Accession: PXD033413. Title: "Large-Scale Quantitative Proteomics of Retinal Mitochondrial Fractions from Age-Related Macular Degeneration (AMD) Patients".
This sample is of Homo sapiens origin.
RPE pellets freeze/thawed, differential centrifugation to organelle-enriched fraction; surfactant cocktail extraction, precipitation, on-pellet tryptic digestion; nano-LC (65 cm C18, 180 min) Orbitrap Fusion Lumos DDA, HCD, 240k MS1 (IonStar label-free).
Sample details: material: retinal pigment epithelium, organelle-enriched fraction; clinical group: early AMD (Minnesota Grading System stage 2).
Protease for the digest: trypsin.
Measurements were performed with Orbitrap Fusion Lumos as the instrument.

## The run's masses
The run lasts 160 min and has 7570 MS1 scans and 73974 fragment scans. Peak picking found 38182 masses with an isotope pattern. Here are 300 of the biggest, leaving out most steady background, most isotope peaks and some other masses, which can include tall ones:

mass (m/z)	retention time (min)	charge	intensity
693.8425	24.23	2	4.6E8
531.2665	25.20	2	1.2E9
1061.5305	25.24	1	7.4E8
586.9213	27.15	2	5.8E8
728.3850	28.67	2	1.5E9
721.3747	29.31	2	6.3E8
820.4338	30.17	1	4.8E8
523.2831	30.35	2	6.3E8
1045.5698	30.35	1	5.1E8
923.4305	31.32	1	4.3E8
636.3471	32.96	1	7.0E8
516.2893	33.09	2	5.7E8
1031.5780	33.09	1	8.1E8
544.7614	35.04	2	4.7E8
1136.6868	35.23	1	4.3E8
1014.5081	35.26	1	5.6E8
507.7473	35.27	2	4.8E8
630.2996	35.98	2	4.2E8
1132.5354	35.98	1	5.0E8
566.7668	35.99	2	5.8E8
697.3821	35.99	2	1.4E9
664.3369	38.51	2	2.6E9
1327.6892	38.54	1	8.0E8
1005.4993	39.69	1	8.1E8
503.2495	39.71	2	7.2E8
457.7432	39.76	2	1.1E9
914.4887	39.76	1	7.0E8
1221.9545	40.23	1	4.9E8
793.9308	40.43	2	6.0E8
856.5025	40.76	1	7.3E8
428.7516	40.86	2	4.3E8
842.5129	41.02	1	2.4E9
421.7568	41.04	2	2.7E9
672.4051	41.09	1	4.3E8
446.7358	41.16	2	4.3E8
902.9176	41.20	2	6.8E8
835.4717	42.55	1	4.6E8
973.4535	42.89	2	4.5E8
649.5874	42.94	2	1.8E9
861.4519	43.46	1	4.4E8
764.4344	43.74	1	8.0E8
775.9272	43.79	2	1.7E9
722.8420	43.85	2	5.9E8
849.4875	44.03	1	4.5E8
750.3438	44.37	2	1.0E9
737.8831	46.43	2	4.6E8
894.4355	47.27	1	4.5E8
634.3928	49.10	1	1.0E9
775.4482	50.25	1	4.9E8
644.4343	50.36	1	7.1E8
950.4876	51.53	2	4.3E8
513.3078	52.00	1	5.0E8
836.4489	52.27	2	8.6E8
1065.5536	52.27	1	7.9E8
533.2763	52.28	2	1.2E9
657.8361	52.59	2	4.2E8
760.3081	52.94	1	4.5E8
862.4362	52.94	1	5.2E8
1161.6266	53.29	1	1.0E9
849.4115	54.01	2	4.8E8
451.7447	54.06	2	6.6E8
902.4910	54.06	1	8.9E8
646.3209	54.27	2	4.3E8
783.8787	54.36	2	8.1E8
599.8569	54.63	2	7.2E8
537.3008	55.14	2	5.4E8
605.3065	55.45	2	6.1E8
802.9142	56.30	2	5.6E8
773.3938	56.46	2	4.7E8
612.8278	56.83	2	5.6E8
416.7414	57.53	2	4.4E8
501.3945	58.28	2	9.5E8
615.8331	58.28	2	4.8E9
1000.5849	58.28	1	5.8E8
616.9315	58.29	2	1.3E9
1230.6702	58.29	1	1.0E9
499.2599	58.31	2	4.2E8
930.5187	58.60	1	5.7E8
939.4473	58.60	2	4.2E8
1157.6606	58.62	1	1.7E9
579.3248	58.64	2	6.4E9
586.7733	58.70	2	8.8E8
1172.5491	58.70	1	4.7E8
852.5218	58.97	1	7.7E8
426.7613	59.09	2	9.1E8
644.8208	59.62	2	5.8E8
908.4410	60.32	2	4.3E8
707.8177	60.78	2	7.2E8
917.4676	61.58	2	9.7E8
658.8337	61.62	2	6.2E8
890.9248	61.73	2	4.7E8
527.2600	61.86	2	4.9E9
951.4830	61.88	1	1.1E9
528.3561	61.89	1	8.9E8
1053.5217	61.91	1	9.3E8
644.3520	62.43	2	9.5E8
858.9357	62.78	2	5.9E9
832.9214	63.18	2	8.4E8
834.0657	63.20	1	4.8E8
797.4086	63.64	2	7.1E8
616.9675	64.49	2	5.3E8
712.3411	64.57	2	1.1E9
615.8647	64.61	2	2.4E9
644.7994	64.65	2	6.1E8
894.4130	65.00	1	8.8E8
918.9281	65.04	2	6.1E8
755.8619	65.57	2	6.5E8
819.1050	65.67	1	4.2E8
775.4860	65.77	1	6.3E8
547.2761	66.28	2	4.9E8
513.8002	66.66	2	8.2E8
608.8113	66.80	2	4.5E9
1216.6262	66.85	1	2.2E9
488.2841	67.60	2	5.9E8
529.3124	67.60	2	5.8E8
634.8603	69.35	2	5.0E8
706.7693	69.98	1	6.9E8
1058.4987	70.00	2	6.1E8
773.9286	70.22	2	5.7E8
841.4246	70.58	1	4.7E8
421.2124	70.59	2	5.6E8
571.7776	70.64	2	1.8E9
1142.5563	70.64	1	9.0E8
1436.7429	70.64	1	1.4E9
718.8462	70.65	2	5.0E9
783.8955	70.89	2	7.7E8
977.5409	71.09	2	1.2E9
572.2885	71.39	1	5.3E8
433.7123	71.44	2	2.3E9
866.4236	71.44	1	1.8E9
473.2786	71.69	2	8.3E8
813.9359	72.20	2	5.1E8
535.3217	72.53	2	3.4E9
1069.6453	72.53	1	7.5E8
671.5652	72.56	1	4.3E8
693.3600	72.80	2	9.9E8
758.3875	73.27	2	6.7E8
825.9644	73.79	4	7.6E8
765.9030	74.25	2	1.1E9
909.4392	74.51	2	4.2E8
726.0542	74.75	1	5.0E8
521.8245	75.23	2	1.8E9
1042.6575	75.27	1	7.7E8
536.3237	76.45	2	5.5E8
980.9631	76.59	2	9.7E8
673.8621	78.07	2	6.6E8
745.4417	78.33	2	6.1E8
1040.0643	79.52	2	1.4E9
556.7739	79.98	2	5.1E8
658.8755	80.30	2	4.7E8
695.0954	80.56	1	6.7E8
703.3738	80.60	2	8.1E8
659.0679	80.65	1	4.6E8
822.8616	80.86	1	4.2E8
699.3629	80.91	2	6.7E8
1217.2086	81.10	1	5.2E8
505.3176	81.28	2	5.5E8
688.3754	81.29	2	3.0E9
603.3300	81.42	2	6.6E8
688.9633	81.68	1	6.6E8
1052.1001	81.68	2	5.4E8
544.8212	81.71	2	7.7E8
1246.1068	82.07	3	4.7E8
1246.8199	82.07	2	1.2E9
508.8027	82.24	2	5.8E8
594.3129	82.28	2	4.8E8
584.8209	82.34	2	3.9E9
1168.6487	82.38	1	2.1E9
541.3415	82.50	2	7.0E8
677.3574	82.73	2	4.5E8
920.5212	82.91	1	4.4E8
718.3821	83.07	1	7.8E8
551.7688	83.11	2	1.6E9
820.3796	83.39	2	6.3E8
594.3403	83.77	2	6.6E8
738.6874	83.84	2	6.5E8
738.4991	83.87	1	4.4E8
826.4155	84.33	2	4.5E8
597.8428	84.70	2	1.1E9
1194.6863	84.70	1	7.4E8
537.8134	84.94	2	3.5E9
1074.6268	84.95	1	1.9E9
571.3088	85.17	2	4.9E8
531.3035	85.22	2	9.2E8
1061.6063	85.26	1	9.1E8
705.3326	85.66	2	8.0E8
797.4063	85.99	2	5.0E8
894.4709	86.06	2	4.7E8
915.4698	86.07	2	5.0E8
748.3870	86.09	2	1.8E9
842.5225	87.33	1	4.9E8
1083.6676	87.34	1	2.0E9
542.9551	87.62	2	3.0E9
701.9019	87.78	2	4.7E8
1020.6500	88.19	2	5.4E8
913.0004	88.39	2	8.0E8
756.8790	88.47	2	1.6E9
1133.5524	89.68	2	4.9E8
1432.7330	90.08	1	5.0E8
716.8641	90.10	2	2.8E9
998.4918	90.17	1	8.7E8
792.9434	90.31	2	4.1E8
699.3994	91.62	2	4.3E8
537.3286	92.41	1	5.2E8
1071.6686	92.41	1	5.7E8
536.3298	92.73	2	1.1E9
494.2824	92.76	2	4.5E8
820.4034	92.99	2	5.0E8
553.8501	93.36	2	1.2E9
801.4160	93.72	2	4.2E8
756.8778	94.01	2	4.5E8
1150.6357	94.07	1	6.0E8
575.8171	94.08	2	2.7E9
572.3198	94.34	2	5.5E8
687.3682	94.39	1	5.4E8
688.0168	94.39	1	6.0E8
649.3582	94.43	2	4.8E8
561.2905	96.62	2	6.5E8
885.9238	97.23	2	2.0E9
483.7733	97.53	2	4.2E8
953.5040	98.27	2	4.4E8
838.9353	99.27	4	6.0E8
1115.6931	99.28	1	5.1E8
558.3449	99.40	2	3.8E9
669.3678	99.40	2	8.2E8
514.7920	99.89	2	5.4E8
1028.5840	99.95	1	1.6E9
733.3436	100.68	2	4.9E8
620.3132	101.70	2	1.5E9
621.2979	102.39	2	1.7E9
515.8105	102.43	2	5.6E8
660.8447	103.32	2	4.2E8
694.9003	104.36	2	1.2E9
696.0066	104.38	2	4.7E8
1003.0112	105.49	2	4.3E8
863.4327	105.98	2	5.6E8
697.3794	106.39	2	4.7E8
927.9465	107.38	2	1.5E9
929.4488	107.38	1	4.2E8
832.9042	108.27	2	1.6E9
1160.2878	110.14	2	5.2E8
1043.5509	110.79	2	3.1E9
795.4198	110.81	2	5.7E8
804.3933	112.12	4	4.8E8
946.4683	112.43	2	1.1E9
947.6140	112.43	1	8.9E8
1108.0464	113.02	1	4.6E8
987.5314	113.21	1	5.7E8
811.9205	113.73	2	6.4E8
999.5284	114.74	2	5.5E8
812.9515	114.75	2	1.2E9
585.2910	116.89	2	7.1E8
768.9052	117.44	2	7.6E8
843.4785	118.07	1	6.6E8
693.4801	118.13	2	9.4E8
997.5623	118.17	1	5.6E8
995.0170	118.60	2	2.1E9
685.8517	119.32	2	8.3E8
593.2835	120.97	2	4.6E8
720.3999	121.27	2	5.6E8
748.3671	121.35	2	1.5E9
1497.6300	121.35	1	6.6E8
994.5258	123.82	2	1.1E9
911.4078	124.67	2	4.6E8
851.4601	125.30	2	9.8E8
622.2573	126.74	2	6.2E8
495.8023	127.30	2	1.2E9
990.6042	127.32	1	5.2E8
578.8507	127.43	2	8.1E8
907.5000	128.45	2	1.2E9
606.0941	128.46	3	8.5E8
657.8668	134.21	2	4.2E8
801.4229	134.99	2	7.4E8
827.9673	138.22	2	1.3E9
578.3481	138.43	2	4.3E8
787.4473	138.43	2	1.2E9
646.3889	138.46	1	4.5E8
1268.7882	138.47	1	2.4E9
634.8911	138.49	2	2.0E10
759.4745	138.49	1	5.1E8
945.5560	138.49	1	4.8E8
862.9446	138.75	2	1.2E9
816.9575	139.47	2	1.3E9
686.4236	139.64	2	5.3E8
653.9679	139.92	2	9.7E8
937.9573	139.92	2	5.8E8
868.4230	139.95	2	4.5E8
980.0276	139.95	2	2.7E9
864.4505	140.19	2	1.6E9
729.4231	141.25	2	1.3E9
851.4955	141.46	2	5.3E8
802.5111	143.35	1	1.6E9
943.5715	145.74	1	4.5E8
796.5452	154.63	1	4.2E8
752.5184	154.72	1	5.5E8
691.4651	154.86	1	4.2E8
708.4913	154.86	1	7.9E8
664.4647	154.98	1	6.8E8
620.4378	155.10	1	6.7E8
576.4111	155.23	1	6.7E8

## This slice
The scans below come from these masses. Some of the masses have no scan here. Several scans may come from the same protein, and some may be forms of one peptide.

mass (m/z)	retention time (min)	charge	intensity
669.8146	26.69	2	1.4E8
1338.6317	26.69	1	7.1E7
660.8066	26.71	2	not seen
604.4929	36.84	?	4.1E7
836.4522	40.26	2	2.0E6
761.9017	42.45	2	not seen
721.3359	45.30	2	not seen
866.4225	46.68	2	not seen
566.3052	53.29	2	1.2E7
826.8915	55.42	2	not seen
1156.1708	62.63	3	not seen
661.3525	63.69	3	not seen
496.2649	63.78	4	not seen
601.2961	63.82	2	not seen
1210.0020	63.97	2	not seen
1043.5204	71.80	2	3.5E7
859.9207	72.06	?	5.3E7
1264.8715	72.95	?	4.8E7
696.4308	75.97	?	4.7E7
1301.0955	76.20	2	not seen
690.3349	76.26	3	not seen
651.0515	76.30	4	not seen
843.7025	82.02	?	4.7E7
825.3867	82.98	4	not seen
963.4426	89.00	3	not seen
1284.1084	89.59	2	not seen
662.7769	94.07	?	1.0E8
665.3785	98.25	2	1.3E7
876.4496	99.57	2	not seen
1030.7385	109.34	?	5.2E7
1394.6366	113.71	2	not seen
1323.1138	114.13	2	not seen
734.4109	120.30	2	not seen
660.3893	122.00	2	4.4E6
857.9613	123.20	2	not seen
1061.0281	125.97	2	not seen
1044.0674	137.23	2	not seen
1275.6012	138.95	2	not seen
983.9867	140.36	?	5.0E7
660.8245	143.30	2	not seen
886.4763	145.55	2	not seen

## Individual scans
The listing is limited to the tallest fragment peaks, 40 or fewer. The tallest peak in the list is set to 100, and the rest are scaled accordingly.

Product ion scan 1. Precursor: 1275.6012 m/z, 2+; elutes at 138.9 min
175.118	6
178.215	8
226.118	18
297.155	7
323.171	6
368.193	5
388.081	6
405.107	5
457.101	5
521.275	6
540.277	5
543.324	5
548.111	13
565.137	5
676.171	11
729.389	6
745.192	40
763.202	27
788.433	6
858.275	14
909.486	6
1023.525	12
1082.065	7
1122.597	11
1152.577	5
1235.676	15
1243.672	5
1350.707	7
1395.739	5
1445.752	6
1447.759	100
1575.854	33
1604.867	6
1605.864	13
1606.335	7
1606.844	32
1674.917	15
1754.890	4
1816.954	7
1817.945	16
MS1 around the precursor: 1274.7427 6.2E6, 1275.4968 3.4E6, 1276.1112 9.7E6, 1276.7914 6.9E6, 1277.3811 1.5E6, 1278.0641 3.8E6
Proposed sequence: C[Pyro-carbamidomethyl]EDC[Carbamidomethyl]QSLVKPDIVFFGESLPAR [70%]
Protein: NAD-dependent protein deacetylase sirtuin-2 (SIRT2, Q8IXJ6), if the peptide is right
Interpreted peaks: 175.118 is y1 | 543.324 is y5 | 729.389 is y7 | 1023.525 is y9 | 1122.597 is y10 | 1235.676 is y11 | 1350.707 is y12 | 1447.759 is y13 | 1575.854 is y14 | 788.433 is y14^2 | 1674.917 is y15 | 1082.065 is y19^2 | 388.081 is b3 | 548.111 is b4 | 676.171 is b5 | 763.202 is b6 | 745.192 is b6-H2O | 858.275 is b7-H2O | 405.107 is int(EDC[Carbamidomethyl])

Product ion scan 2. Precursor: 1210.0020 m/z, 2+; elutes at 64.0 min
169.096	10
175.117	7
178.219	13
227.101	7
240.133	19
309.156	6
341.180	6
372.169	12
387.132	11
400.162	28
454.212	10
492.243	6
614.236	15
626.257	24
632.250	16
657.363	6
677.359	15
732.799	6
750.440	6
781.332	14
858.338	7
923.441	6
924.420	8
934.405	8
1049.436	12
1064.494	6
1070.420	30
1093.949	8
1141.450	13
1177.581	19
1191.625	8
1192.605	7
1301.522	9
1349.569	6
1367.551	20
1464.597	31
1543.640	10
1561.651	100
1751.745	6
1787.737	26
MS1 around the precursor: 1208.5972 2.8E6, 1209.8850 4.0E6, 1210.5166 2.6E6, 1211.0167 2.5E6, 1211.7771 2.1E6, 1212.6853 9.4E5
Proposed sequence: MTPAAC[Carbamidomethyl]PEPPPEAPTEDDHDEL [90%]
Protein: Glucosidase 2 subunit beta (PRKCSH, P14314)
Interpreted peaks: 1070.420 is y9 | 1141.450 is y10 | 1367.551 is y12 | 1464.597 is y13 | 732.799 is y13^2 | 1561.651 is y14 | 781.332 is y14^2 | 1787.737 is y16 | 1093.949 is y20^2 | 632.250 is b6 | 858.338 is b8 | 1349.569 is b13 | 1543.640 is y14-H2O | 454.212 is b5-H2O | 614.236 is b6-H2O | 169.096 is int(PA) | 227.101 is int(PE) | 240.133 is int(PAA) | 341.180 is int(TPAA) | 387.132 is int(C[Carbamidomethyl]PE) | 400.162 is int(PAAC[Carbamidomethyl]) | 492.243 is int(PPPEA) | 626.257 is int(PAAC[Carbamidomethyl]PE)

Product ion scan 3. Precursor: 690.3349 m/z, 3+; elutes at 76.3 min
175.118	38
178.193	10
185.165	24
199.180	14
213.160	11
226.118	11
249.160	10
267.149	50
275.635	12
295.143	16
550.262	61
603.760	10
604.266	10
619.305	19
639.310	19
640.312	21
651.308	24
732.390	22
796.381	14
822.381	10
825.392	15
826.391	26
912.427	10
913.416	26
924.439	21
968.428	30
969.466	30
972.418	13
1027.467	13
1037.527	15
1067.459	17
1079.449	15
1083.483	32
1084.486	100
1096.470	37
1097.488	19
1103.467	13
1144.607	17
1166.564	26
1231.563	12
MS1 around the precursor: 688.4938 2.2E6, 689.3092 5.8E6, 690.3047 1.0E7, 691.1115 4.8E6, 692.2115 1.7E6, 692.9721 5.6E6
Proposed sequence: LIKDDFLQQN[Ammonia-loss]GYTPYDR [25%]; else LIKDDFLQQ[Ammonia-loss]NGYTPYDR [15%]
Protein: V-type proton ATPase catalytic subunit A (ATP6V1A, P38606), if the peptide is right
Interpreted peaks (first sequence): 175.118 is y1 | 550.262 is y4 | 275.635 is y4^2 | 651.308 is y5 | 1096.470 is y9 | 732.390 is b6 | 1079.449 is y9-NH3 | 603.760 is y10-H2O^2 | 969.466 is y16-H2O^2 | 199.180 is a2 | 604.266 is y10-H2O^2 M+1

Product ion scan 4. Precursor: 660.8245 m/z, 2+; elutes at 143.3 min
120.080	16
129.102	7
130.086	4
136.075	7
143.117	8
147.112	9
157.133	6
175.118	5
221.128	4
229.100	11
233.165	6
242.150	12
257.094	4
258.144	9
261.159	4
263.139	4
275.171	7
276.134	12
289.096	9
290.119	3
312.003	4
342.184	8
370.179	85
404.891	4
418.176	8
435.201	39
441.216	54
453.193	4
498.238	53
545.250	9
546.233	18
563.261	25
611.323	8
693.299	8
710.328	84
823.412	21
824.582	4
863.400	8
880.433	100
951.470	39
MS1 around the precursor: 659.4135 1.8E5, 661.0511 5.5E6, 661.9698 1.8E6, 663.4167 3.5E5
Proposed sequence: C[Pyro-carbamidomethyl]LLAGLFQC[Carbamidomethyl]QK [75%]
Protein: Lysophosphatidic acid phosphatase type 6 (ACP6, Q9NPH0), if the peptide is right
Interpreted peaks: 147.112 is y1 | 275.171 is y2 | 435.201 is y3 | 563.261 is y4 | 710.328 is y5 | 823.412 is y6 | 880.433 is y7 | 951.470 is y8 | 257.094 is b2 | 370.179 is b3 | 441.216 is b4 | 498.238 is b5 | 611.323 is b6 | 129.102 is y1-H2O | 130.086 is y1-NH3 | 258.144 is y2-NH3 | 418.176 is y3-NH3 | 545.250 is y4-H2O | 546.233 is y4-NH3 | 693.299 is y5-NH3 | 863.400 is y7-NH3 | 229.100 is a2 | 342.184 is a3 | 233.165 is int(LF-CO) | 242.150 is int(LAG) | 261.159 is int(LF) | 276.134 is int(FQ) | 289.096 is int(QC[Carbamidomethyl]) | 120.080 is Imm-F

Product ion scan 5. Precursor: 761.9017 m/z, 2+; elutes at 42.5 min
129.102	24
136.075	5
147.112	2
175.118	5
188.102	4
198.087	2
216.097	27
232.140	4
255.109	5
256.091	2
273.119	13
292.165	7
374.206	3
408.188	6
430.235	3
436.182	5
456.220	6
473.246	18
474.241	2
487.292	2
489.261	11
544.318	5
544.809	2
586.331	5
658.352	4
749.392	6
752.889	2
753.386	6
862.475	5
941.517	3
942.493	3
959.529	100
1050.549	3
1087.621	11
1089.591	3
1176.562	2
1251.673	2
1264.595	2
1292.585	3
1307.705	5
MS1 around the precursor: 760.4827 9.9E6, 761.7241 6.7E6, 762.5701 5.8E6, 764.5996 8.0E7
Proposed sequence: NTGYKPLYIPSNR [99%]
Protein: Glucosidase 2 subunit beta (PRKCSH, P14314)
Interpreted peaks: 175.118 is y1 | 473.246 is y4 | 586.331 is y5 | 749.392 is y6 | 862.475 is y7 | 959.529 is y8 | 1087.621 is y9 | 544.318 is y9^2 | 1307.705 is y11 | 216.097 is b2 | 273.119 is b3 | 436.182 is b4 | 456.220 is y4-NH3 | 941.517 is y8-H2O | 942.493 is y8-NH3 | 198.087 is b2-H2O | 255.109 is b3-H2O | 256.091 is b3-NH3 | 188.102 is a2 | 408.188 is a4 | 753.386 is precursor-NH3^2 | 292.165 is int(YK) | 374.206 is int(PLY) | 487.292 is int(PLYI) | 136.075 is Imm-Y

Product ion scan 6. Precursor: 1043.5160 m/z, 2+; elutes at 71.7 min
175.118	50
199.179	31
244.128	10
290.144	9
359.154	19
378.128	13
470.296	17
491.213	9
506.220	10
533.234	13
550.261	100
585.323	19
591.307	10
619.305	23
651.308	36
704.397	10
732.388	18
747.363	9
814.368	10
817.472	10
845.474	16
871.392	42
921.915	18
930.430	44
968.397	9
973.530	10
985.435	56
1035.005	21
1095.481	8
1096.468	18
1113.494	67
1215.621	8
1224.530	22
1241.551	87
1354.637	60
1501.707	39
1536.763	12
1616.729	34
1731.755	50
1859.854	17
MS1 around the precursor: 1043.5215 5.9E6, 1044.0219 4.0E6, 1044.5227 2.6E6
Proposed sequence: LIKDDFLQQNGYTPYDR [99%]
Protein: V-type proton ATPase catalytic subunit A (ATP6V1A, P38606)
Interpreted peaks: 175.118 is y1 | 290.144 is y2 | 550.261 is y4 | 651.308 is y5 | 814.368 is y6 | 871.392 is y7 | 985.435 is y8 | 1113.494 is y9 | 1241.551 is y10 | 1354.637 is y11 | 1501.707 is y12 | 1616.729 is y13 | 1731.755 is y14 | 1859.854 is y15 | 930.430 is y15^2 | 470.296 is b4 | 585.323 is b5 | 732.388 is b6 | 845.474 is b7 | 973.530 is b8 | 1536.763 is b13 | 533.234 is y4-NH3 | 1095.481 is y9-H2O | 1096.468 is y9-NH3 | 1224.530 is y10-NH3 | 921.915 is y15-NH3^2 | 199.179 is a2 | 704.397 is a6 | 1035.005 is precursor-NH3^2 | 244.128 is int(KD) | 359.154 is int(KDD) | 378.128 is int(DDF) | 491.213 is int(DDFL) | 506.220 is int(KDDF)

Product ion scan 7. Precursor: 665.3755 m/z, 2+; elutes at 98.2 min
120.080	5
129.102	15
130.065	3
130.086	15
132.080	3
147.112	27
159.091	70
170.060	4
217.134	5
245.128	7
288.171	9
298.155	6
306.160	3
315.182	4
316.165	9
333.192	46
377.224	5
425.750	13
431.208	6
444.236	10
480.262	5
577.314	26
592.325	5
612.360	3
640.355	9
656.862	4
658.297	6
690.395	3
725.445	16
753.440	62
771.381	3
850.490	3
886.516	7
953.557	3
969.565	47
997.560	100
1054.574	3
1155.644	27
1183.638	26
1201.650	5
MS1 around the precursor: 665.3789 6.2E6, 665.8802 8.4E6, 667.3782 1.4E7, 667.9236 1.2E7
Proposed sequence: WTRPVLPFWK [99%]
Protein: Sterol 26-hydroxylase, mitochondrial (CYP27A1, Q02318)
Interpreted peaks: 147.112 is y1 | 333.192 is y2 | 480.262 is y3 | 577.314 is y4 | 690.395 is y5 | 886.516 is y7 | 444.236 is b3 | 640.355 is b5 | 753.440 is b6 | 377.224 is b6^2 | 850.490 is b7 | 425.750 is b7^2 | 997.560 is b8 | 1183.638 is b9 | 592.325 is b9^2 | 129.102 is y1-H2O | 130.086 is y1-NH3 | 315.182 is y2-H2O | 316.165 is y2-NH3 | 612.360 is a5 | 725.445 is a6 | 969.565 is a8 | 1155.644 is a9 | 656.862 is precursor-NH3^2 | 217.134 is int(PF-CO) | 245.128 is int(PF) | 431.208 is int(PFW) | 120.080 is Imm-F | 159.091 is Imm-W

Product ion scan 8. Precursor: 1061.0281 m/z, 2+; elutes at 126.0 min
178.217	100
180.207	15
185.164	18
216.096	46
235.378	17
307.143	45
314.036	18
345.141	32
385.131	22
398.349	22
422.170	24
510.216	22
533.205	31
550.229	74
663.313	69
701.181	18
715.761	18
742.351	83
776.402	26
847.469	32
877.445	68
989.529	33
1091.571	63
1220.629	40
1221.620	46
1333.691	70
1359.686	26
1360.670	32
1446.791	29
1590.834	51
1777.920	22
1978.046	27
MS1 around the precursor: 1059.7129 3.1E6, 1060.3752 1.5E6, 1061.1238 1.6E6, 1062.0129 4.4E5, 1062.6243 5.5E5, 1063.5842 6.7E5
Proposed sequence: SQEGQGSILETITLIQDC[Carbamidomethyl]K via the M+1 peak [99%]
Protein: Pendrin (SLC26A4, O43511)
Interpreted peaks: 307.143 is y2 | 422.170 is y3 | 550.229 is y4 | 663.313 is y5 | 776.402 is y6 | 877.445 is y7 | 1091.571 is y9 | 1220.629 is y10 | 1333.691 is y11 | 1446.791 is y12 | 1590.834 is y14 | 216.096 is b2 | 345.141 is b3 | 533.205 is y4-NH3 | 385.131 is b4-NH3

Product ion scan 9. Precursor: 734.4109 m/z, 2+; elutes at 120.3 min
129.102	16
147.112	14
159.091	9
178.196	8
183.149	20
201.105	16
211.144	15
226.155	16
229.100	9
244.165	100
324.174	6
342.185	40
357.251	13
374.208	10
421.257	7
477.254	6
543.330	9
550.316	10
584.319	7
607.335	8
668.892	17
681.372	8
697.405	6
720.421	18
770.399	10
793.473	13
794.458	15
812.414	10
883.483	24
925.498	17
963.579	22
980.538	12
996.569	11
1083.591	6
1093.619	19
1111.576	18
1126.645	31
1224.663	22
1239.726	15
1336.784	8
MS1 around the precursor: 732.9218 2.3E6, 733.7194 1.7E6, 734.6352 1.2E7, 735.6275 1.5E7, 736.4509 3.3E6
Proposed sequence: MPLYGLHLWLPK [99%]
Protein: NADH-ubiquinone oxidoreductase chain 4 (MT-ND4, P03905)
Interpreted peaks: 147.112 is y1 | 244.165 is y2 | 357.251 is y3 | 543.330 is y4 | 793.473 is y6 | 963.579 is y8 | 1126.645 is y9 | 1239.726 is y10 | 1336.784 is y11 | 668.892 is y11^2 | 229.100 is b2 | 342.185 is b3 | 812.414 is b7 | 925.498 is b8 | 1111.576 is b9 | 1224.663 is b10 | 129.102 is y1-H2O | 226.155 is y2-H2O | 324.174 is b3-H2O | 201.105 is a2 | 183.149 is int(PL-CO) | 211.144 is int(PL) | 374.208 is int(PLY) | 421.257 is int(GLHL) | 550.316 is int(LHLW) | 681.372 is int(PLYGLH) | 159.091 is Imm-W

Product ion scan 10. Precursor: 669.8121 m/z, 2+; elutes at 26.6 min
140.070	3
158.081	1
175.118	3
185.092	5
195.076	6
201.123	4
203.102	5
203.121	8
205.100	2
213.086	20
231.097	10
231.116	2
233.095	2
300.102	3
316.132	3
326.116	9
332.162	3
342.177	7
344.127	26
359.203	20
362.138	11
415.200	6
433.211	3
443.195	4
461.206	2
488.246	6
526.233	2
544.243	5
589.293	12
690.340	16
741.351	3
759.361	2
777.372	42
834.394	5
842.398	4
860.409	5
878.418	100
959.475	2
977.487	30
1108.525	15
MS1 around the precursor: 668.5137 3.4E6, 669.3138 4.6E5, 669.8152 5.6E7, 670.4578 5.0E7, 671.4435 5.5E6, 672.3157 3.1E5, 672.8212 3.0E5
Proposed sequence: ETMVTSTTEPSR [99%]
Protein: Glucosidase 2 subunit beta (PRKCSH, P14314)
Interpreted peaks: 175.118 is y1 | 359.203 is y3 | 488.246 is y4 | 589.293 is y5 | 690.340 is y6 | 777.372 is y7 | 878.418 is y8 | 977.487 is y9 | 1108.525 is y10 | 231.097 is b2 | 362.138 is b3 | 461.206 is b4 | 342.177 is y3-NH3 | 759.361 is y7-H2O | 860.409 is y8-H2O | 959.475 is y9-H2O | 213.086 is b2-H2O | 344.127 is b3-H2O | 443.195 is b4-H2O | 544.243 is b5-H2O | 203.102 is a2 | 433.211 is a4 | 185.092 is int(PS) | 201.123 is int(VT) | 203.121 is int(MV-CO) | 205.100 is int(TM-CO) | 231.116 is int(MV) | 233.095 is int(TM) | 332.162 is int(TMV)

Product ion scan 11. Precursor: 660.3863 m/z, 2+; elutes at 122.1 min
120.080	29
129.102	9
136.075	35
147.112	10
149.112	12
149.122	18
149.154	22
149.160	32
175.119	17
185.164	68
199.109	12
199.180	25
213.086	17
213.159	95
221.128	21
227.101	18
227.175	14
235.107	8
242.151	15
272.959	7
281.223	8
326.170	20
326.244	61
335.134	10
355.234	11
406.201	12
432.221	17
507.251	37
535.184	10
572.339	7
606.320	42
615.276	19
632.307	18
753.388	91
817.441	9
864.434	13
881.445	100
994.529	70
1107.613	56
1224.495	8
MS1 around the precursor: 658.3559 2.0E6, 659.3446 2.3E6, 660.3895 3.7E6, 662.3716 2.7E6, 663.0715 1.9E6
Proposed sequence: VLLLQFVTGSSR [99%]
Protein: E3 ubiquitin-protein ligase HACE1 (HACE1, Q8IYU2)
Interpreted peaks: 175.119 is y1 | 406.201 is y4 | 507.251 is y5 | 606.320 is y6 | 753.388 is y7 | 881.445 is y8 | 994.529 is y9 | 1107.613 is y10 | 213.159 is b2 | 326.244 is b3 | 432.221 is y8-H2O^2 | 185.164 is a2 | 199.180 is int(LL-CO) | 227.175 is int(LL) | 242.151 is int(LQ) | 355.234 is int(LLQ) | 120.080 is Imm-F

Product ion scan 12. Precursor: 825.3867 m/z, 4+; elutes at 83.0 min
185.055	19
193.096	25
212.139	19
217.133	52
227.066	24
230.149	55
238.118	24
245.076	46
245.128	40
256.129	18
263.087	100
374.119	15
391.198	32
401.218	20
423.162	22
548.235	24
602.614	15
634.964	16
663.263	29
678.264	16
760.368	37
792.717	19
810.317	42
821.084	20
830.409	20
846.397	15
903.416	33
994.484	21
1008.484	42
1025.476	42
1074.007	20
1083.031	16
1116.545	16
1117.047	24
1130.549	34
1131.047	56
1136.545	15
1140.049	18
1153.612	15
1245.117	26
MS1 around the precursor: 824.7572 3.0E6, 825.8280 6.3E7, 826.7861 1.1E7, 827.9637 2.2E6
Proposed sequence: TKPFPWGD[Dehydrated]GNHTLFHNPHVNPLPTGYEDE [25%]; else TKPFPWGDGNHT[Dehydrated]LFHNPHVNPLPTGYEDE [10%]
Protein: Cytochrome c oxidase subunit 6A1, mitochondrial (COX6A1, P12074), if the peptide is right
Interpreted peaks (first sequence): 263.087 is y2 | 810.317 is y7 | 230.149 is b2 | 1083.031 is b19^2 | 1140.049 is b20^2 | 760.368 is b20^3 | 792.717 is b21^3 | 1245.117 is b22^2 | 830.409 is b22^3 | 245.076 is y2-H2O | 374.119 is y3-H2O | 212.139 is b2-H2O | 1074.007 is b19-H2O^2 | 1131.047 is b20-H2O^2 | 217.133 is int(PF-CO) | 238.118 is int(PTG-H2O) | 245.128 is int(PF) | 256.129 is int(PTG) | 548.235 is int(PTGYE) | 663.263 is int(PTGYED)

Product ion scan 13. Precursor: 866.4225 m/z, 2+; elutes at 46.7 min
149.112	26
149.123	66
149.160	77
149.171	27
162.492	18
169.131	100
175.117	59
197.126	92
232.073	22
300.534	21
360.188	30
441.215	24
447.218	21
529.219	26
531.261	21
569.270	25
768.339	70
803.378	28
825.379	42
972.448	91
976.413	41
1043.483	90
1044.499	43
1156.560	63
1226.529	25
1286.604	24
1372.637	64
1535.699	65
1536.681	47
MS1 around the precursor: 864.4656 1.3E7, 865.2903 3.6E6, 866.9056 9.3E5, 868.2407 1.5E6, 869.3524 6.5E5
Proposed sequence: PVYSELAFQQQHER [99%]
Protein: Pendrin (SLC26A4, O43511)
Interpreted peaks: 175.117 is y1 | 441.215 is y3 | 569.270 is y4 | 825.379 is y6 | 972.448 is y7 | 1043.483 is y8 | 1156.560 is y9 | 1372.637 is y11 | 1535.699 is y12 | 197.126 is b2 | 360.188 is b3 | 447.218 is b4 | 169.131 is a2

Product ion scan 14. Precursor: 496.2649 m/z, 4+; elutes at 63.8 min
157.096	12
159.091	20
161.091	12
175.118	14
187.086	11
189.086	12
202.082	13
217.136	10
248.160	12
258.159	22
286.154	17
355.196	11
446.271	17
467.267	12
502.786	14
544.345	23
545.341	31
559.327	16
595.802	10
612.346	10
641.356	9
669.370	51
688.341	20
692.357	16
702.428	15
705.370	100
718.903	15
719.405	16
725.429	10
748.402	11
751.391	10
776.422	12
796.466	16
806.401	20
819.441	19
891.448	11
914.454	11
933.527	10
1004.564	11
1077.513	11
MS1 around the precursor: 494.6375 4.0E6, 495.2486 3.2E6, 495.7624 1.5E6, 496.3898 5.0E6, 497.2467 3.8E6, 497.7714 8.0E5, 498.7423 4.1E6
Proposed sequence: GVTSSNVGYLAHAIHQVTK [99%]
Protein: Aspartate aminotransferase, mitochondrial (GOT2, P00505)
Interpreted peaks: 248.160 is y2 | 612.346 is y5 | 725.429 is y6 | 796.466 is y7 | 933.527 is y8 | 467.267 is y8^2 | 1004.564 is y9 | 502.786 is y9^2 | 559.327 is y10^2 | 669.370 is y12^2 | 718.903 is y13^2 | 819.441 is y15^2 | 157.096 is b2 | 719.405 is y13^2 M+1

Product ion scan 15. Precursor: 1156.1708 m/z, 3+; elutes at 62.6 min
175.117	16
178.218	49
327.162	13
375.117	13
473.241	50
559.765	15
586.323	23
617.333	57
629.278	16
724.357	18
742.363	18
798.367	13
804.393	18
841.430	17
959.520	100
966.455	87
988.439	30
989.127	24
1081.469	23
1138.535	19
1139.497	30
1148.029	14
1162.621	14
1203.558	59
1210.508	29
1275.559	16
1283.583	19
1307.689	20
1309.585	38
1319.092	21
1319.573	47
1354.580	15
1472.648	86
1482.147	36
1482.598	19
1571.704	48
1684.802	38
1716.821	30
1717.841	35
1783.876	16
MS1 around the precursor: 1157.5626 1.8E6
Proposed sequence: DGSDEPGTAAC[Carbamidomethyl]PN[Ammonia-loss]GSFHC[Carbamidomethyl]TNTGYKPLYIPSNR [30%]
Protein: Glucosidase 2 subunit beta (PRKCSH, P14314), if the peptide is right
Interpreted peaks: 175.117 is y1 | 473.241 is y4 | 586.323 is y5 | 959.520 is y8 | 1307.689 is y11 | 1783.876 is y15 | 1203.558 is y21^2 | 1283.583 is y22^2 | 1319.092 is y23^2 | 1482.147 is y27^2 | 375.117 is b4 | 617.333 is y10-NH3^2 | 327.162 is int(PGTA)

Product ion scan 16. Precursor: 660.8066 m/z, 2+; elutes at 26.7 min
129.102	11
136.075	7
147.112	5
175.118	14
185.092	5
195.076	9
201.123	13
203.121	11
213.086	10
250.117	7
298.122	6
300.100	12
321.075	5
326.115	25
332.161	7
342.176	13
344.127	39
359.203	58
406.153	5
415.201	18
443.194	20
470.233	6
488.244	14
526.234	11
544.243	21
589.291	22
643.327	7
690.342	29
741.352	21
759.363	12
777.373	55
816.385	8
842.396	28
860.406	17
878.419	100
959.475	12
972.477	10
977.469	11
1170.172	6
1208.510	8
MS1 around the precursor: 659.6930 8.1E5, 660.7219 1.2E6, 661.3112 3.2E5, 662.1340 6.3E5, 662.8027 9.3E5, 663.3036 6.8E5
Compared with scan 10, the neutral mass is about 18.01 Da lighter. Recurring here: that scan's y1, y3, y4, y5, y6, y7 and y8. Shifted by that mass: that scan's b2 to 213.086, b3 to 344.127, b4 to 443.194.
Proposed sequence: [Glu->pyro-Glu]-ETMVTSTTEPSR [75%]
Protein: Glucosidase 2 subunit beta (PRKCSH, P14314), if the peptide is right
Interpreted peaks: 175.118 is y1 | 359.203 is y3 | 488.244 is y4 | 589.291 is y5 | 690.342 is y6 | 777.373 is y7 | 878.419 is y8 | 213.086 is b2 | 344.127 is b3 | 443.194 is b4 | 544.243 is b5 | 342.176 is y3-NH3 | 470.233 is y4-H2O | 759.363 is y7-H2O | 860.406 is y8-H2O | 959.475 is y9-H2O | 195.076 is b2-H2O | 326.115 is b3-H2O | 526.234 is b5-H2O | 185.092 is a2 | 415.201 is a4 | 201.123 is int(VT) | 332.161 is int(TMV)

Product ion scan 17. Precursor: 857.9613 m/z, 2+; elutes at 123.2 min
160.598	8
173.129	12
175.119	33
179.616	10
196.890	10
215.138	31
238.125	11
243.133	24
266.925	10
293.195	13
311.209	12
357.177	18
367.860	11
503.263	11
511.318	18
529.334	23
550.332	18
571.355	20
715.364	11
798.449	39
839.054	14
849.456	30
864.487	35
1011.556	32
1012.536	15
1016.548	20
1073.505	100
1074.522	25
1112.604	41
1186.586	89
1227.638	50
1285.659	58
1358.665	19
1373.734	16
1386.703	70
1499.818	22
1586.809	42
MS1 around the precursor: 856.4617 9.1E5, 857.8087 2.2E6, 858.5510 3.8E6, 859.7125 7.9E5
Proposed sequence: KSITVIC[Carbamidomethyl]DFYSLIR [99%]
Protein: Inactive hydroxysteroid dehydrogenase-like protein 1 (HSDL1, Q3SXM5)
Interpreted peaks: 175.119 is y1 | 798.449 is y6 | 1073.505 is y8 | 1186.586 is y9 | 1285.659 is y10 | 1386.703 is y11 | 1586.809 is y13 | 529.334 is b5 | 311.209 is b3-H2O | 511.318 is b5-H2O | 849.456 is precursor-NH3^2 | 215.138 is int(IT)

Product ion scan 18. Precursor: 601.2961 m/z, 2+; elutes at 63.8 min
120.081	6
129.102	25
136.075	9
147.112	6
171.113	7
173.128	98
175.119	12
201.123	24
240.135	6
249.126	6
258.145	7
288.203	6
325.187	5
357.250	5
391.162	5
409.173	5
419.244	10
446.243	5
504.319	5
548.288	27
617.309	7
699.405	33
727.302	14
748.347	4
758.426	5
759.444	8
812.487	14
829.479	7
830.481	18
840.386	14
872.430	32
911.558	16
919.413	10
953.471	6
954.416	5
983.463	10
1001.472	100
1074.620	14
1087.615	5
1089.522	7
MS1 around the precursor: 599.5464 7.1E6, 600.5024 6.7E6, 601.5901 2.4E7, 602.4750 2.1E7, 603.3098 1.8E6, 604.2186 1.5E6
Proposed sequence: SLED[Dehydrated]QVEMLR [90%]
Protein: Glucosidase 2 subunit beta (PRKCSH, P14314)
Interpreted peaks: 175.119 is y1 | 288.203 is y2 | 419.244 is y3 | 548.288 is y4 | 872.430 is y7 | 1001.472 is y8 | 201.123 is b2 | 983.463 is y8-H2O | 409.173 is b4-H2O | 173.128 is a2

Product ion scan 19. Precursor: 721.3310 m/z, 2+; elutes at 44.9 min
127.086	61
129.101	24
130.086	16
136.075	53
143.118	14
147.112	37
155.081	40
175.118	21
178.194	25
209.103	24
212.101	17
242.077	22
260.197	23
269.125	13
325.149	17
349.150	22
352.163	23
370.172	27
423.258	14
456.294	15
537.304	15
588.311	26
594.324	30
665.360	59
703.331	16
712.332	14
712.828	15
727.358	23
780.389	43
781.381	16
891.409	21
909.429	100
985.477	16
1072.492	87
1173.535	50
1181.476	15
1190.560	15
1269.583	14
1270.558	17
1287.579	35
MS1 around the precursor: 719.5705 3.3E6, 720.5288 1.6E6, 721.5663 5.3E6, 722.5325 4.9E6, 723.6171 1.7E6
Proposed sequence: GPNTYEDAGNYIK [99%]
Protein: Guanine nucleotide-binding protein G(t) subunit alpha-1 (GNAT1, P11488)
Interpreted peaks: 147.112 is y1 | 260.197 is y2 | 423.258 is y3 | 537.304 is y4 | 594.324 is y5 | 665.360 is y6 | 780.389 is y7 | 909.429 is y8 | 1072.492 is y9 | 1173.535 is y10 | 1287.579 is y11 | 155.081 is b2 | 269.125 is b3 | 370.172 is b4 | 129.101 is y1-H2O | 130.086 is y1-NH3 | 891.409 is y8-H2O | 1269.583 is y11-H2O | 1270.558 is y11-NH3 | 352.163 is b4-H2O | 127.086 is a2 | 712.332 is precursor-H2O^2 | 712.828 is precursor-NH3^2 | 212.101 is int(PN) | 136.075 is Imm-Y

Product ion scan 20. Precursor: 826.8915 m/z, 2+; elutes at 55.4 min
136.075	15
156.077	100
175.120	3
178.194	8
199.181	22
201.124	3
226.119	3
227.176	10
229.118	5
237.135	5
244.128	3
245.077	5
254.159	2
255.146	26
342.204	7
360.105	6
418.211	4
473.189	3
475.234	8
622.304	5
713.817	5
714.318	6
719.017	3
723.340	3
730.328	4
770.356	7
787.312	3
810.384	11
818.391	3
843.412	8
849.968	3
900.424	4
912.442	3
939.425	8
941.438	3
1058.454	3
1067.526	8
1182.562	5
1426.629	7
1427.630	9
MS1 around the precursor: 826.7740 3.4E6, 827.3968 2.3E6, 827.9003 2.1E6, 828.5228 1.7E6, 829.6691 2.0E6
Proposed sequence: ILDEDKESTFGYVH [99%]
Protein: V-type proton ATPase catalytic subunit A (ATP6V1A, P38606)
Interpreted peaks: 156.077 is y1 | 255.146 is y2 | 418.211 is y3 | 475.234 is y4 | 622.304 is y5 | 723.340 is y6 | 810.384 is y7 | 939.425 is y8 | 1067.526 is y9 | 1182.562 is y10 | 1426.629 is y12 | 713.817 is y12^2 | 770.356 is y13^2 | 227.176 is b2 | 342.204 is b3 | 843.412 is b7 | 237.135 is y2-H2O | 912.442 is b8-H2O | 199.181 is a2 | 818.391 is precursor-NH3^2 | 201.124 is int(LD-CO) | 229.118 is int(LD) | 244.128 is int(DK) | 245.077 is int(DE) | 360.105 is int(DED) | 473.189 is int(LDED) | 136.075 is Imm-Y | 714.318 is y12^2 M+1 | 1427.630 is y12 M+1

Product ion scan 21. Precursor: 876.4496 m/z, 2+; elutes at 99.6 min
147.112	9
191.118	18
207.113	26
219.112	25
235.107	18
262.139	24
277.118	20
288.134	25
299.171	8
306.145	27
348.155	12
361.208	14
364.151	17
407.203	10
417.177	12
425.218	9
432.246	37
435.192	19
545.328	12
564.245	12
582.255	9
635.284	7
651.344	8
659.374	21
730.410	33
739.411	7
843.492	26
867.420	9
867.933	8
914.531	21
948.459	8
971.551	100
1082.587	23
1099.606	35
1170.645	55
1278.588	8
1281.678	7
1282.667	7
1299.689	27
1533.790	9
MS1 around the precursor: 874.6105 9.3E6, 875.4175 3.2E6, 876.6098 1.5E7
Proposed sequence: FASFEAQGALANIAVDK [99%]
Protein: HLA class II histocompatibility antigen, DR alpha chain (HLA-DRA, P01903)
Interpreted peaks: 147.112 is y1 | 262.139 is y2 | 361.208 is y3 | 432.246 is y4 | 545.328 is y5 | 659.374 is y6 | 730.410 is y7 | 843.492 is y8 | 914.531 is y9 | 971.551 is y10 | 1099.606 is y11 | 1170.645 is y12 | 1299.689 is y13 | 1533.790 is y15 | 219.112 is b2 | 306.145 is b3 | 582.255 is b5 | 1082.587 is y11-NH3 | 1281.678 is y13-H2O | 1282.667 is y13-NH3 | 288.134 is b3-H2O | 564.245 is b5-H2O | 635.284 is b6-H2O | 191.118 is a2 | 867.933 is precursor-NH3^2 | 207.113 is int(SF-CO) | 235.107 is int(SF) | 277.118 is int(FE) | 299.171 is int(LAN) | 348.155 is int(FEA) | 364.151 is int(SFE)

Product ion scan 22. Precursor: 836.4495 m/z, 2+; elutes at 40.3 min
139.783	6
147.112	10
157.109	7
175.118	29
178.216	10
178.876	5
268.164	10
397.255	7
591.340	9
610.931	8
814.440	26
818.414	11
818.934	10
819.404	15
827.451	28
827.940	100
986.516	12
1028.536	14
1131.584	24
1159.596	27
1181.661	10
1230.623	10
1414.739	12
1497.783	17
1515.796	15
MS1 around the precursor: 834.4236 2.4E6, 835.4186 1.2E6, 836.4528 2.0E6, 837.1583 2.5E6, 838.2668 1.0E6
Proposed sequence: RTALVANTSNMPVAAR [90%]
Protein: V-type proton ATPase catalytic subunit A (ATP6V1A, P38606)
Interpreted peaks: 175.118 is y1 | 1230.623 is y12 | 1414.739 is y14 | 1515.796 is y15 | 1028.536 is b10 | 1159.596 is b11 | 1497.783 is b15 | 157.109 is y1-H2O | 1131.584 is a11 | 827.451 is precursor-H2O^2 | 827.940 is precursor-NH3^2 | 268.164 is int(PVA)

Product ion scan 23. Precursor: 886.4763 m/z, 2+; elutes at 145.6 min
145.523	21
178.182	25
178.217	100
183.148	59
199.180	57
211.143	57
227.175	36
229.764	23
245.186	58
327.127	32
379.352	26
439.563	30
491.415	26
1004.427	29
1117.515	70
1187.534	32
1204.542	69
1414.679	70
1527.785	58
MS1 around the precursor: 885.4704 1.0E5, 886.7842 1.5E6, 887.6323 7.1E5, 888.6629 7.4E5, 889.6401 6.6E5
Proposed sequence: ENTLMFMHLSPILLL [90%]
Protein: NADH-ubiquinone oxidoreductase chain 4 (MT-ND4, P03905)
Interpreted peaks: 245.186 is y2 | 1004.427 is b8 | 1117.515 is b9 | 1204.542 is b10 | 1414.679 is b12 | 1527.785 is b13 | 227.175 is y2-H2O | 327.127 is b3-H2O | 1187.534 is b10-NH3 | 183.148 is int(PI-CO) | 211.143 is int(PI)

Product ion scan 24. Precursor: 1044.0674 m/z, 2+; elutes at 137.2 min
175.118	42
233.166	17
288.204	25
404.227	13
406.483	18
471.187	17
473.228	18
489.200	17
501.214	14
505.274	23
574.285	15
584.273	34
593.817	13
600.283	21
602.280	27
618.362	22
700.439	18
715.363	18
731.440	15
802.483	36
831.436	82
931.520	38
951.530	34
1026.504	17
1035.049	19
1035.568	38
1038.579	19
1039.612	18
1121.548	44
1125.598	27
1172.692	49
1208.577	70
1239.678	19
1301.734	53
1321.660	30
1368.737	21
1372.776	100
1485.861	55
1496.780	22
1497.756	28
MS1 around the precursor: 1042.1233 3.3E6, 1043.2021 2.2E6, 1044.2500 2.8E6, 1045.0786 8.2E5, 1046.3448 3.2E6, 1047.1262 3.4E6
Proposed sequence: SGGTEGLLAEKLEALITQTR [99%]
Protein: Signal recognition particle subunit SRP68 (SRP68, Q9UHB9)
Interpreted peaks: 175.118 is y1 | 404.227 is y3 | 505.274 is y4 | 618.362 is y5 | 731.440 is y6 | 802.483 is y7 | 931.520 is y8 | 1172.692 is y10 | 1301.734 is y11 | 1372.776 is y12 | 1485.861 is y13 | 489.200 is b6 | 602.280 is b7 | 715.363 is b8 | 471.187 is b6-H2O | 584.273 is b7-H2O | 1026.504 is b11-NH3 | 574.285 is a7 | 1035.049 is precursor-H2O^2 | 1035.568 is precursor-NH3^2

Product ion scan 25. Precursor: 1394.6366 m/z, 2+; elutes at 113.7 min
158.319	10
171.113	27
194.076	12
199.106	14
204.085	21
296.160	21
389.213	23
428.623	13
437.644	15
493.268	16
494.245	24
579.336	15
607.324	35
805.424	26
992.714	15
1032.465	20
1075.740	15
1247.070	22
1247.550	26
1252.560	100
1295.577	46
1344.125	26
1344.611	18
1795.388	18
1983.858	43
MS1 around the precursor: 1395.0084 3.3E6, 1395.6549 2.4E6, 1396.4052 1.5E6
Proposed sequence: TPPPPAMIPMGPAYN[Deamidated]GYPGGYPGDVDR [85%]
Protein: Lipolysis-stimulated lipoprotein receptor (LSR, Q86X29)
Interpreted peaks: 389.213 is y3 | 1032.465 is y10 | 1252.560 is y12 | 1983.858 is y19 | 1247.070 is y24^2 | 1295.577 is y25^2 | 1344.125 is y26^2 | 199.106 is b2 | 296.160 is b3 | 805.424 is b8 | 171.113 is a2 | 494.245 is int(PPPAM) | 607.324 is int(PPPAMI)

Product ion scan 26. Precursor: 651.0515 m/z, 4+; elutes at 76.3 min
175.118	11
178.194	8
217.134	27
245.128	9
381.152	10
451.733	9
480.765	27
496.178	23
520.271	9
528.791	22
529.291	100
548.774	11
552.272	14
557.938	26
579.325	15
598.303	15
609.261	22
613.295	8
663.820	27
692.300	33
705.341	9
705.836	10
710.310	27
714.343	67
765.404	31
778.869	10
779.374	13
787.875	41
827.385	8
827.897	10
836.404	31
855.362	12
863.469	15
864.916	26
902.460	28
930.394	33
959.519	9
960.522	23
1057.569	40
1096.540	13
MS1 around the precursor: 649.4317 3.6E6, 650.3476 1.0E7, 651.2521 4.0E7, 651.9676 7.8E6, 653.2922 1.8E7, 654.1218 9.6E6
Proposed sequence: DQHDLTYGPFTTEGHHWYQLR [99%]
Protein: Sterol 26-hydroxylase, mitochondrial (CYP27A1, Q02318)
Interpreted peaks: 175.118 is y1 | 579.325 is y4 | 765.404 is y5 | 902.460 is y6 | 451.733 is y6^2 | 1096.540 is y8 | 548.774 is y8^2 | 613.295 is y9^2 | 663.820 is y10^2 | 714.343 is y11^2 | 787.875 is y12^2 | 836.404 is y13^2 | 557.938 is y13^3 | 864.916 is y14^2 | 381.152 is b3 | 496.178 is b4 | 609.261 is b5 | 710.310 is b6 | 930.394 is b8 | 705.341 is y11-H2O^2 | 705.836 is y11-NH3^2 | 778.869 is y12-H2O^2 | 827.897 is y13-NH3^2 | 692.300 is b6-H2O | 855.362 is b7-H2O | 217.134 is int(PF-CO) | 245.128 is int(PF) | 779.374 is y12-H2O^2 M+1

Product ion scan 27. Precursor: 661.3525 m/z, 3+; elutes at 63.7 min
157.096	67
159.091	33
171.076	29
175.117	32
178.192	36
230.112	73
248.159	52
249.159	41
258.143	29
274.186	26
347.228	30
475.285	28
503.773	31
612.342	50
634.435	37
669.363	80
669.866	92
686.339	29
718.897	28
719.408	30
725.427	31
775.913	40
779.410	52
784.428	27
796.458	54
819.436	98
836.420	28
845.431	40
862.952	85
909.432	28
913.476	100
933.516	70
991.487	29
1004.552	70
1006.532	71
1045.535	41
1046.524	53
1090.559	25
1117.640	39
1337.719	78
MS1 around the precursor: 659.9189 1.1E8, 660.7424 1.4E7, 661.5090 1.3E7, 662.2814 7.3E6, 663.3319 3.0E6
Same neutral mass as scan 14, in a different charge state and at about the same time. Recurring here: scan 14's y5, y6, y7, y8, y9, y12^2, y13^2 and y15^2.
Proposed sequence: GVTSSNVGYLAHAIHQVTK [99%]
Protein: Aspartate aminotransferase, mitochondrial (GOT2, P00505)
Interpreted peaks: 248.159 is y2 | 347.228 is y3 | 475.285 is y4 | 612.342 is y5 | 725.427 is y6 | 796.458 is y7 | 933.516 is y8 | 1004.552 is y9 | 1117.640 is y10 | 1337.719 is y12 | 669.363 is y12^2 | 718.897 is y13^2 | 775.913 is y14^2 | 819.436 is y15^2 | 862.952 is y16^2 | 913.476 is y17^2 | 157.096 is b2 | 258.143 is b3 | 669.866 is y12^2 M+1

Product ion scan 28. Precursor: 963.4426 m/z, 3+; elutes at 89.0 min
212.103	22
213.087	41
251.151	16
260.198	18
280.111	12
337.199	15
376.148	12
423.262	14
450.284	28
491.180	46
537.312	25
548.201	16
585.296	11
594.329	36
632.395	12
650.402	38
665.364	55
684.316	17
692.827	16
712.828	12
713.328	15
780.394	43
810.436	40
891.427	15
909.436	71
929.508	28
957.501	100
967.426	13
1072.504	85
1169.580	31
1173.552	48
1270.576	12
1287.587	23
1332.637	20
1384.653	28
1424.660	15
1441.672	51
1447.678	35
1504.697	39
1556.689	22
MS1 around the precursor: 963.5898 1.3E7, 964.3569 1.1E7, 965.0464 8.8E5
Compared with scan 19, the neutral mass is about 1446.66 Da heavier. The peaks in common include that scan's y3, y5, y6, y7, y8, y9, y10 and y11.
Proposed sequence: KAHLSIC[Carbamidomethyl]FPDYDGPNTYEDAGNYIK [99%]
Protein: Guanine nucleotide-binding protein G(t) subunit alpha-1 (GNAT1, P11488)
Interpreted peaks: 260.198 is y2 | 423.262 is y3 | 594.329 is y5 | 665.364 is y6 | 780.394 is y7 | 909.436 is y8 | 1072.504 is y9 | 1173.552 is y10 | 1287.587 is y11 | 1384.653 is y12 | 692.827 is y12^2 | 1441.672 is y13 | 1556.689 is y14 | 337.199 is b3 | 450.284 is b4 | 537.312 is b5 | 650.402 is b6 | 810.436 is b7 | 957.501 is b8 | 1169.580 is b10 | 585.296 is b10^2 | 1332.637 is b11 | 1447.678 is b12 | 1504.697 is b13 | 891.427 is y8-H2O | 1270.576 is y11-NH3 | 684.316 is y12-NH3^2 | 1424.660 is y13-NH3 | 712.828 is y13-NH3^2 | 632.395 is b6-H2O | 929.508 is a8 | 212.103 is int(PN) | 213.087 is int(PD) | 251.151 is int(HL) | 491.180 is int(PDYD) | 548.201 is int(PDYDG) | 713.328 is y13-NH3^2 M+1

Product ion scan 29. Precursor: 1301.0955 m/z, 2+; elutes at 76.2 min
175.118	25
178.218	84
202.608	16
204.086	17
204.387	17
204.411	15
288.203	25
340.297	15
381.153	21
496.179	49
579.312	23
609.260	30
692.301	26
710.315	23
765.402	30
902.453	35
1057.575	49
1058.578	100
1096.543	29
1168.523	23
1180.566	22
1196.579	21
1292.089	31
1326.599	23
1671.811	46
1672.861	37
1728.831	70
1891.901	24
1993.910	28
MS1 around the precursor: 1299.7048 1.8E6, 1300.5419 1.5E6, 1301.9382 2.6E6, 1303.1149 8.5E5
Same neutral mass as scan 26, at another charge and at about the same time. Recurring here: scan 26's b3, b4, b5, b6, y1, y5, y6 and y8.
Proposed sequence: DQHDLTYGPFTTEGHHWYQLR [99%]
Protein: Sterol 26-hydroxylase, mitochondrial (CYP27A1, Q02318)
Interpreted peaks: 175.118 is y1 | 288.203 is y2 | 765.402 is y5 | 902.453 is y6 | 1096.543 is y8 | 1671.811 is y13 | 1728.831 is y14 | 1891.901 is y15 | 381.153 is b3 | 496.179 is b4 | 609.260 is b5 | 710.315 is b6 | 692.301 is b6-H2O | 1292.089 is precursor-H2O^2

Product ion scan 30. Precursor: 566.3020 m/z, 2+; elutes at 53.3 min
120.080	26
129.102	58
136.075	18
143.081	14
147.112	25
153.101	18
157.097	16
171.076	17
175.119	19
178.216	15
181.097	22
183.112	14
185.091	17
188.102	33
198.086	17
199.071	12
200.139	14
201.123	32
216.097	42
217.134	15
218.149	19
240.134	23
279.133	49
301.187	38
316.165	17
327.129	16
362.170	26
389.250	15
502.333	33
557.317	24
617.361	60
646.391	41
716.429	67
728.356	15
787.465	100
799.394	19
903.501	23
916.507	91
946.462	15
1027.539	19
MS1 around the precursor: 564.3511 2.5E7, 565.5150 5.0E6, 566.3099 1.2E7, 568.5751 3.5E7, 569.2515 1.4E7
Proposed sequence: NTEAVDLITR [99%]
Protein: Large ribosomal subunit protein bL27m (MRPL27, Q9P0M9)
Interpreted peaks: 175.119 is y1 | 389.250 is y3 | 502.333 is y4 | 617.361 is y5 | 716.429 is y6 | 787.465 is y7 | 916.507 is y8 | 216.097 is b2 | 198.086 is b2-H2O | 199.071 is b2-NH3 | 327.129 is b3-H2O | 188.102 is a2

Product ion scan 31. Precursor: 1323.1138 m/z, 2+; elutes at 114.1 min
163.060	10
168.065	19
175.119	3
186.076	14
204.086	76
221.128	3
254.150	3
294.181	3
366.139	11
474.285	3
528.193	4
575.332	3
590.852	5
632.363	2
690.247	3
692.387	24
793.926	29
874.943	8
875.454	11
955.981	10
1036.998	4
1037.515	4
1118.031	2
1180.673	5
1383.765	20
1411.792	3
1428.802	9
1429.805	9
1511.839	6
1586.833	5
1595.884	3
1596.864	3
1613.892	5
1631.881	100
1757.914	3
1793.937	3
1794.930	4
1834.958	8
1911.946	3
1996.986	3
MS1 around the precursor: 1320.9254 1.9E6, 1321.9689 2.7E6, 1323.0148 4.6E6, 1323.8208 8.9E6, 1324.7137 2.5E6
Proposed sequence: FTPPVVN[Glycan:HexNAc2Hex5]VTWLR [90%]
Protein: HLA class II histocompatibility antigen, DR alpha chain (HLA-DRA, P01903)
Interpreted peaks: 175.119 is y1 | 474.285 is y3 | 575.332 is y4 | 1180.673 is y10 | 590.852 is y10^2 | 632.363 is y11-H2O^2 | 221.128 is a2 | 168.065 is HexNAc-2H2O | 186.076 is HexNAc-H2O | 204.086 is HexNAc | 366.139 is HexHexNAc | 528.193 is Hex2HexNAc | 1428.802 is Y0 | 1631.881 is Y1 | 1834.958 is Y2 | 1996.986 is Y3 | 294.181 is int(PPV) | 1429.805 is Y0 M+1

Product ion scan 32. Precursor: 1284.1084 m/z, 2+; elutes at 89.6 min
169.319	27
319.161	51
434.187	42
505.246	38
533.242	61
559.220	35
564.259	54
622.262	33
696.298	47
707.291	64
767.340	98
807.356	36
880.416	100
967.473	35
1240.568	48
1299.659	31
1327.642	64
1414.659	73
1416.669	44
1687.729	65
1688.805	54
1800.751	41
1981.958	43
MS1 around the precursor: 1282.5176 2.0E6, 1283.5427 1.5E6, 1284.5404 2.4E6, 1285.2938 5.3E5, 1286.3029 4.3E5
Proposed sequence: AHD[Dehydrated]GGIYAISWSPDSTHLLSASGDK [35%]
Protein: WD repeat-containing protein 1 (WDR1, O75083), if the peptide is right
Interpreted peaks: 319.161 is y3 | 564.259 is y6 | 1327.642 is y13 | 1414.659 is y14 | 533.242 is b6 | 696.298 is b7 | 767.340 is b8 | 880.416 is b9 | 967.473 is b10 | 1240.568 is b12 | 505.246 is a6

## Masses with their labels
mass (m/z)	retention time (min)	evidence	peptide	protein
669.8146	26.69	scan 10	ETMVTSTTEPSR	PRKCSH
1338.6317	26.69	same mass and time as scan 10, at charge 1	ETMVTSTTEPSR	PRKCSH
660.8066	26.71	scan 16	[Glu->pyro-Glu]-ETMVTSTTEPSR (uncertain)	PRKCSH, if the peptide is right
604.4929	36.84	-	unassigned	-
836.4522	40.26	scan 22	RTALVANTSNMPVAAR	ATP6V1A
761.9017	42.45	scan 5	NTGYKPLYIPSNR	PRKCSH
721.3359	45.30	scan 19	GPNTYEDAGNYIK	GNAT1
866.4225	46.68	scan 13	PVYSELAFQQQHER	SLC26A4
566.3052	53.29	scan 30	NTEAVDLITR	MRPL27
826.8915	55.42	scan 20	ILDEDKESTFGYVH	ATP6V1A
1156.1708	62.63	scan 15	DGSDEPGTAAC[Carbamidomethyl]PN[Ammonia-loss]GSFHC[Carbamidomethyl]TNTGYKPLYIPSNR (only a guess)	PRKCSH, if the peptide is right
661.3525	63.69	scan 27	GVTSSNVGYLAHAIHQVTK	GOT2
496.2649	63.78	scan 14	GVTSSNVGYLAHAIHQVTK	GOT2
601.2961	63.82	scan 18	SLED[Dehydrated]QVEMLR	PRKCSH
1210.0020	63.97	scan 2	MTPAAC[Carbamidomethyl]PEPPPEAPTEDDHDEL	PRKCSH
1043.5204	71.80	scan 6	LIKDDFLQQNGYTPYDR	ATP6V1A
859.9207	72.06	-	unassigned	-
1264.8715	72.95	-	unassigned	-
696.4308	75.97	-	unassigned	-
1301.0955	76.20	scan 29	DQHDLTYGPFTTEGHHWYQLR	CYP27A1
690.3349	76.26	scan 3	LIKDDFLQQN[Ammonia-loss]GYTPYDR (only a guess)	ATP6V1A, if the peptide is right
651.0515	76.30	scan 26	DQHDLTYGPFTTEGHHWYQLR	CYP27A1
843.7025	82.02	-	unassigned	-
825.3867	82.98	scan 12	TKPFPWGD[Dehydrated]GNHTLFHNPHVNPLPTGYEDE (only a guess)	COX6A1, if the peptide is right
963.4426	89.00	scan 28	KAHLSIC[Carbamidomethyl]FPDYDGPNTYEDAGNYIK	GNAT1
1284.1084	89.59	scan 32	AHD[Dehydrated]GGIYAISWSPDSTHLLSASGDK (only a guess)	WDR1, if the peptide is right
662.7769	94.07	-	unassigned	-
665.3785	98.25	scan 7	WTRPVLPFWK	CYP27A1
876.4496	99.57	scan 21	FASFEAQGALANIAVDK	HLA-DRA
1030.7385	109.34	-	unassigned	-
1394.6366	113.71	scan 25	TPPPPAMIPMGPAYN[Deamidated]GYPGGYPGDVDR	LSR
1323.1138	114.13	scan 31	FTPPVVN[Glycan:HexNAc2Hex5]VTWLR	HLA-DRA
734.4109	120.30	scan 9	MPLYGLHLWLPK	MT-ND4
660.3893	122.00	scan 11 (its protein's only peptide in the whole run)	VLLLQFVTGSSR	HACE1 (rests on one peptide)
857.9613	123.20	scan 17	KSITVIC[Carbamidomethyl]DFYSLIR	HSDL1
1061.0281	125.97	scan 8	SQEGQGSILETITLIQDC[Carbamidomethyl]K via the M+1 peak	SLC26A4
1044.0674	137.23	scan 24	SGGTEGLLAEKLEALITQTR	SRP68
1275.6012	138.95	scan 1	C[Pyro-carbamidomethyl]EDC[Carbamidomethyl]QSLVKPDIVFFGESLPAR (uncertain)	SIRT2, if the peptide is right
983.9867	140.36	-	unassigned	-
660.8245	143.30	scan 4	C[Pyro-carbamidomethyl]LLAGLFQC[Carbamidomethyl]QK (uncertain)	ACP6, if the peptide is right
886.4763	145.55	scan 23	ENTLMFMHLSPILLL	MT-ND4

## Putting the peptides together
- Scans 2, 5, 10 and 18: 4 peptides of Glucosidase 2 subunit beta (PRKCSH, P14314). These scans cover residues 79-91, 168-177, 488-499 and 507-528 of its 528 residues. Scans 15 and 16 may belong here too.
- Scans 6, 20 and 22: 3 peptides of V-type proton ATPase catalytic subunit A (ATP6V1A, P38606). These scans cover residues 9-22, 308-323 and 514-530 of its 617 residues. Scan 3 may belong here too.
- Scans 7, 26 and 29: 2 peptides of Sterol 26-hydroxylase, mitochondrial (CYP27A1, Q02318). These scans cover residues 138-158 and 260-269 of its 531 residues.
- Scans 8 and 13: 2 peptides of Pendrin (SLC26A4, O43511). These scans cover residues 25-38 and 735-753 of its 780 residues.
- Scans 9 and 23: 2 peptides of NADH-ubiquinone oxidoreductase chain 4 (MT-ND4, P03905). These scans cover residues 207-218 and 433-447 of its 459 residues.
- Scans 19 and 28: 2 peptides of Guanine nucleotide-binding protein G(t) subunit alpha-1 (GNAT1, P11488). These scans cover residues 276-300 of its 350 residues.
- Scans 21 and 31: 2 peptides of HLA class II histocompatibility antigen, DR alpha chain (HLA-DRA, P01903). These scans cover residues 76-92 and 137-148 of its 254 residues.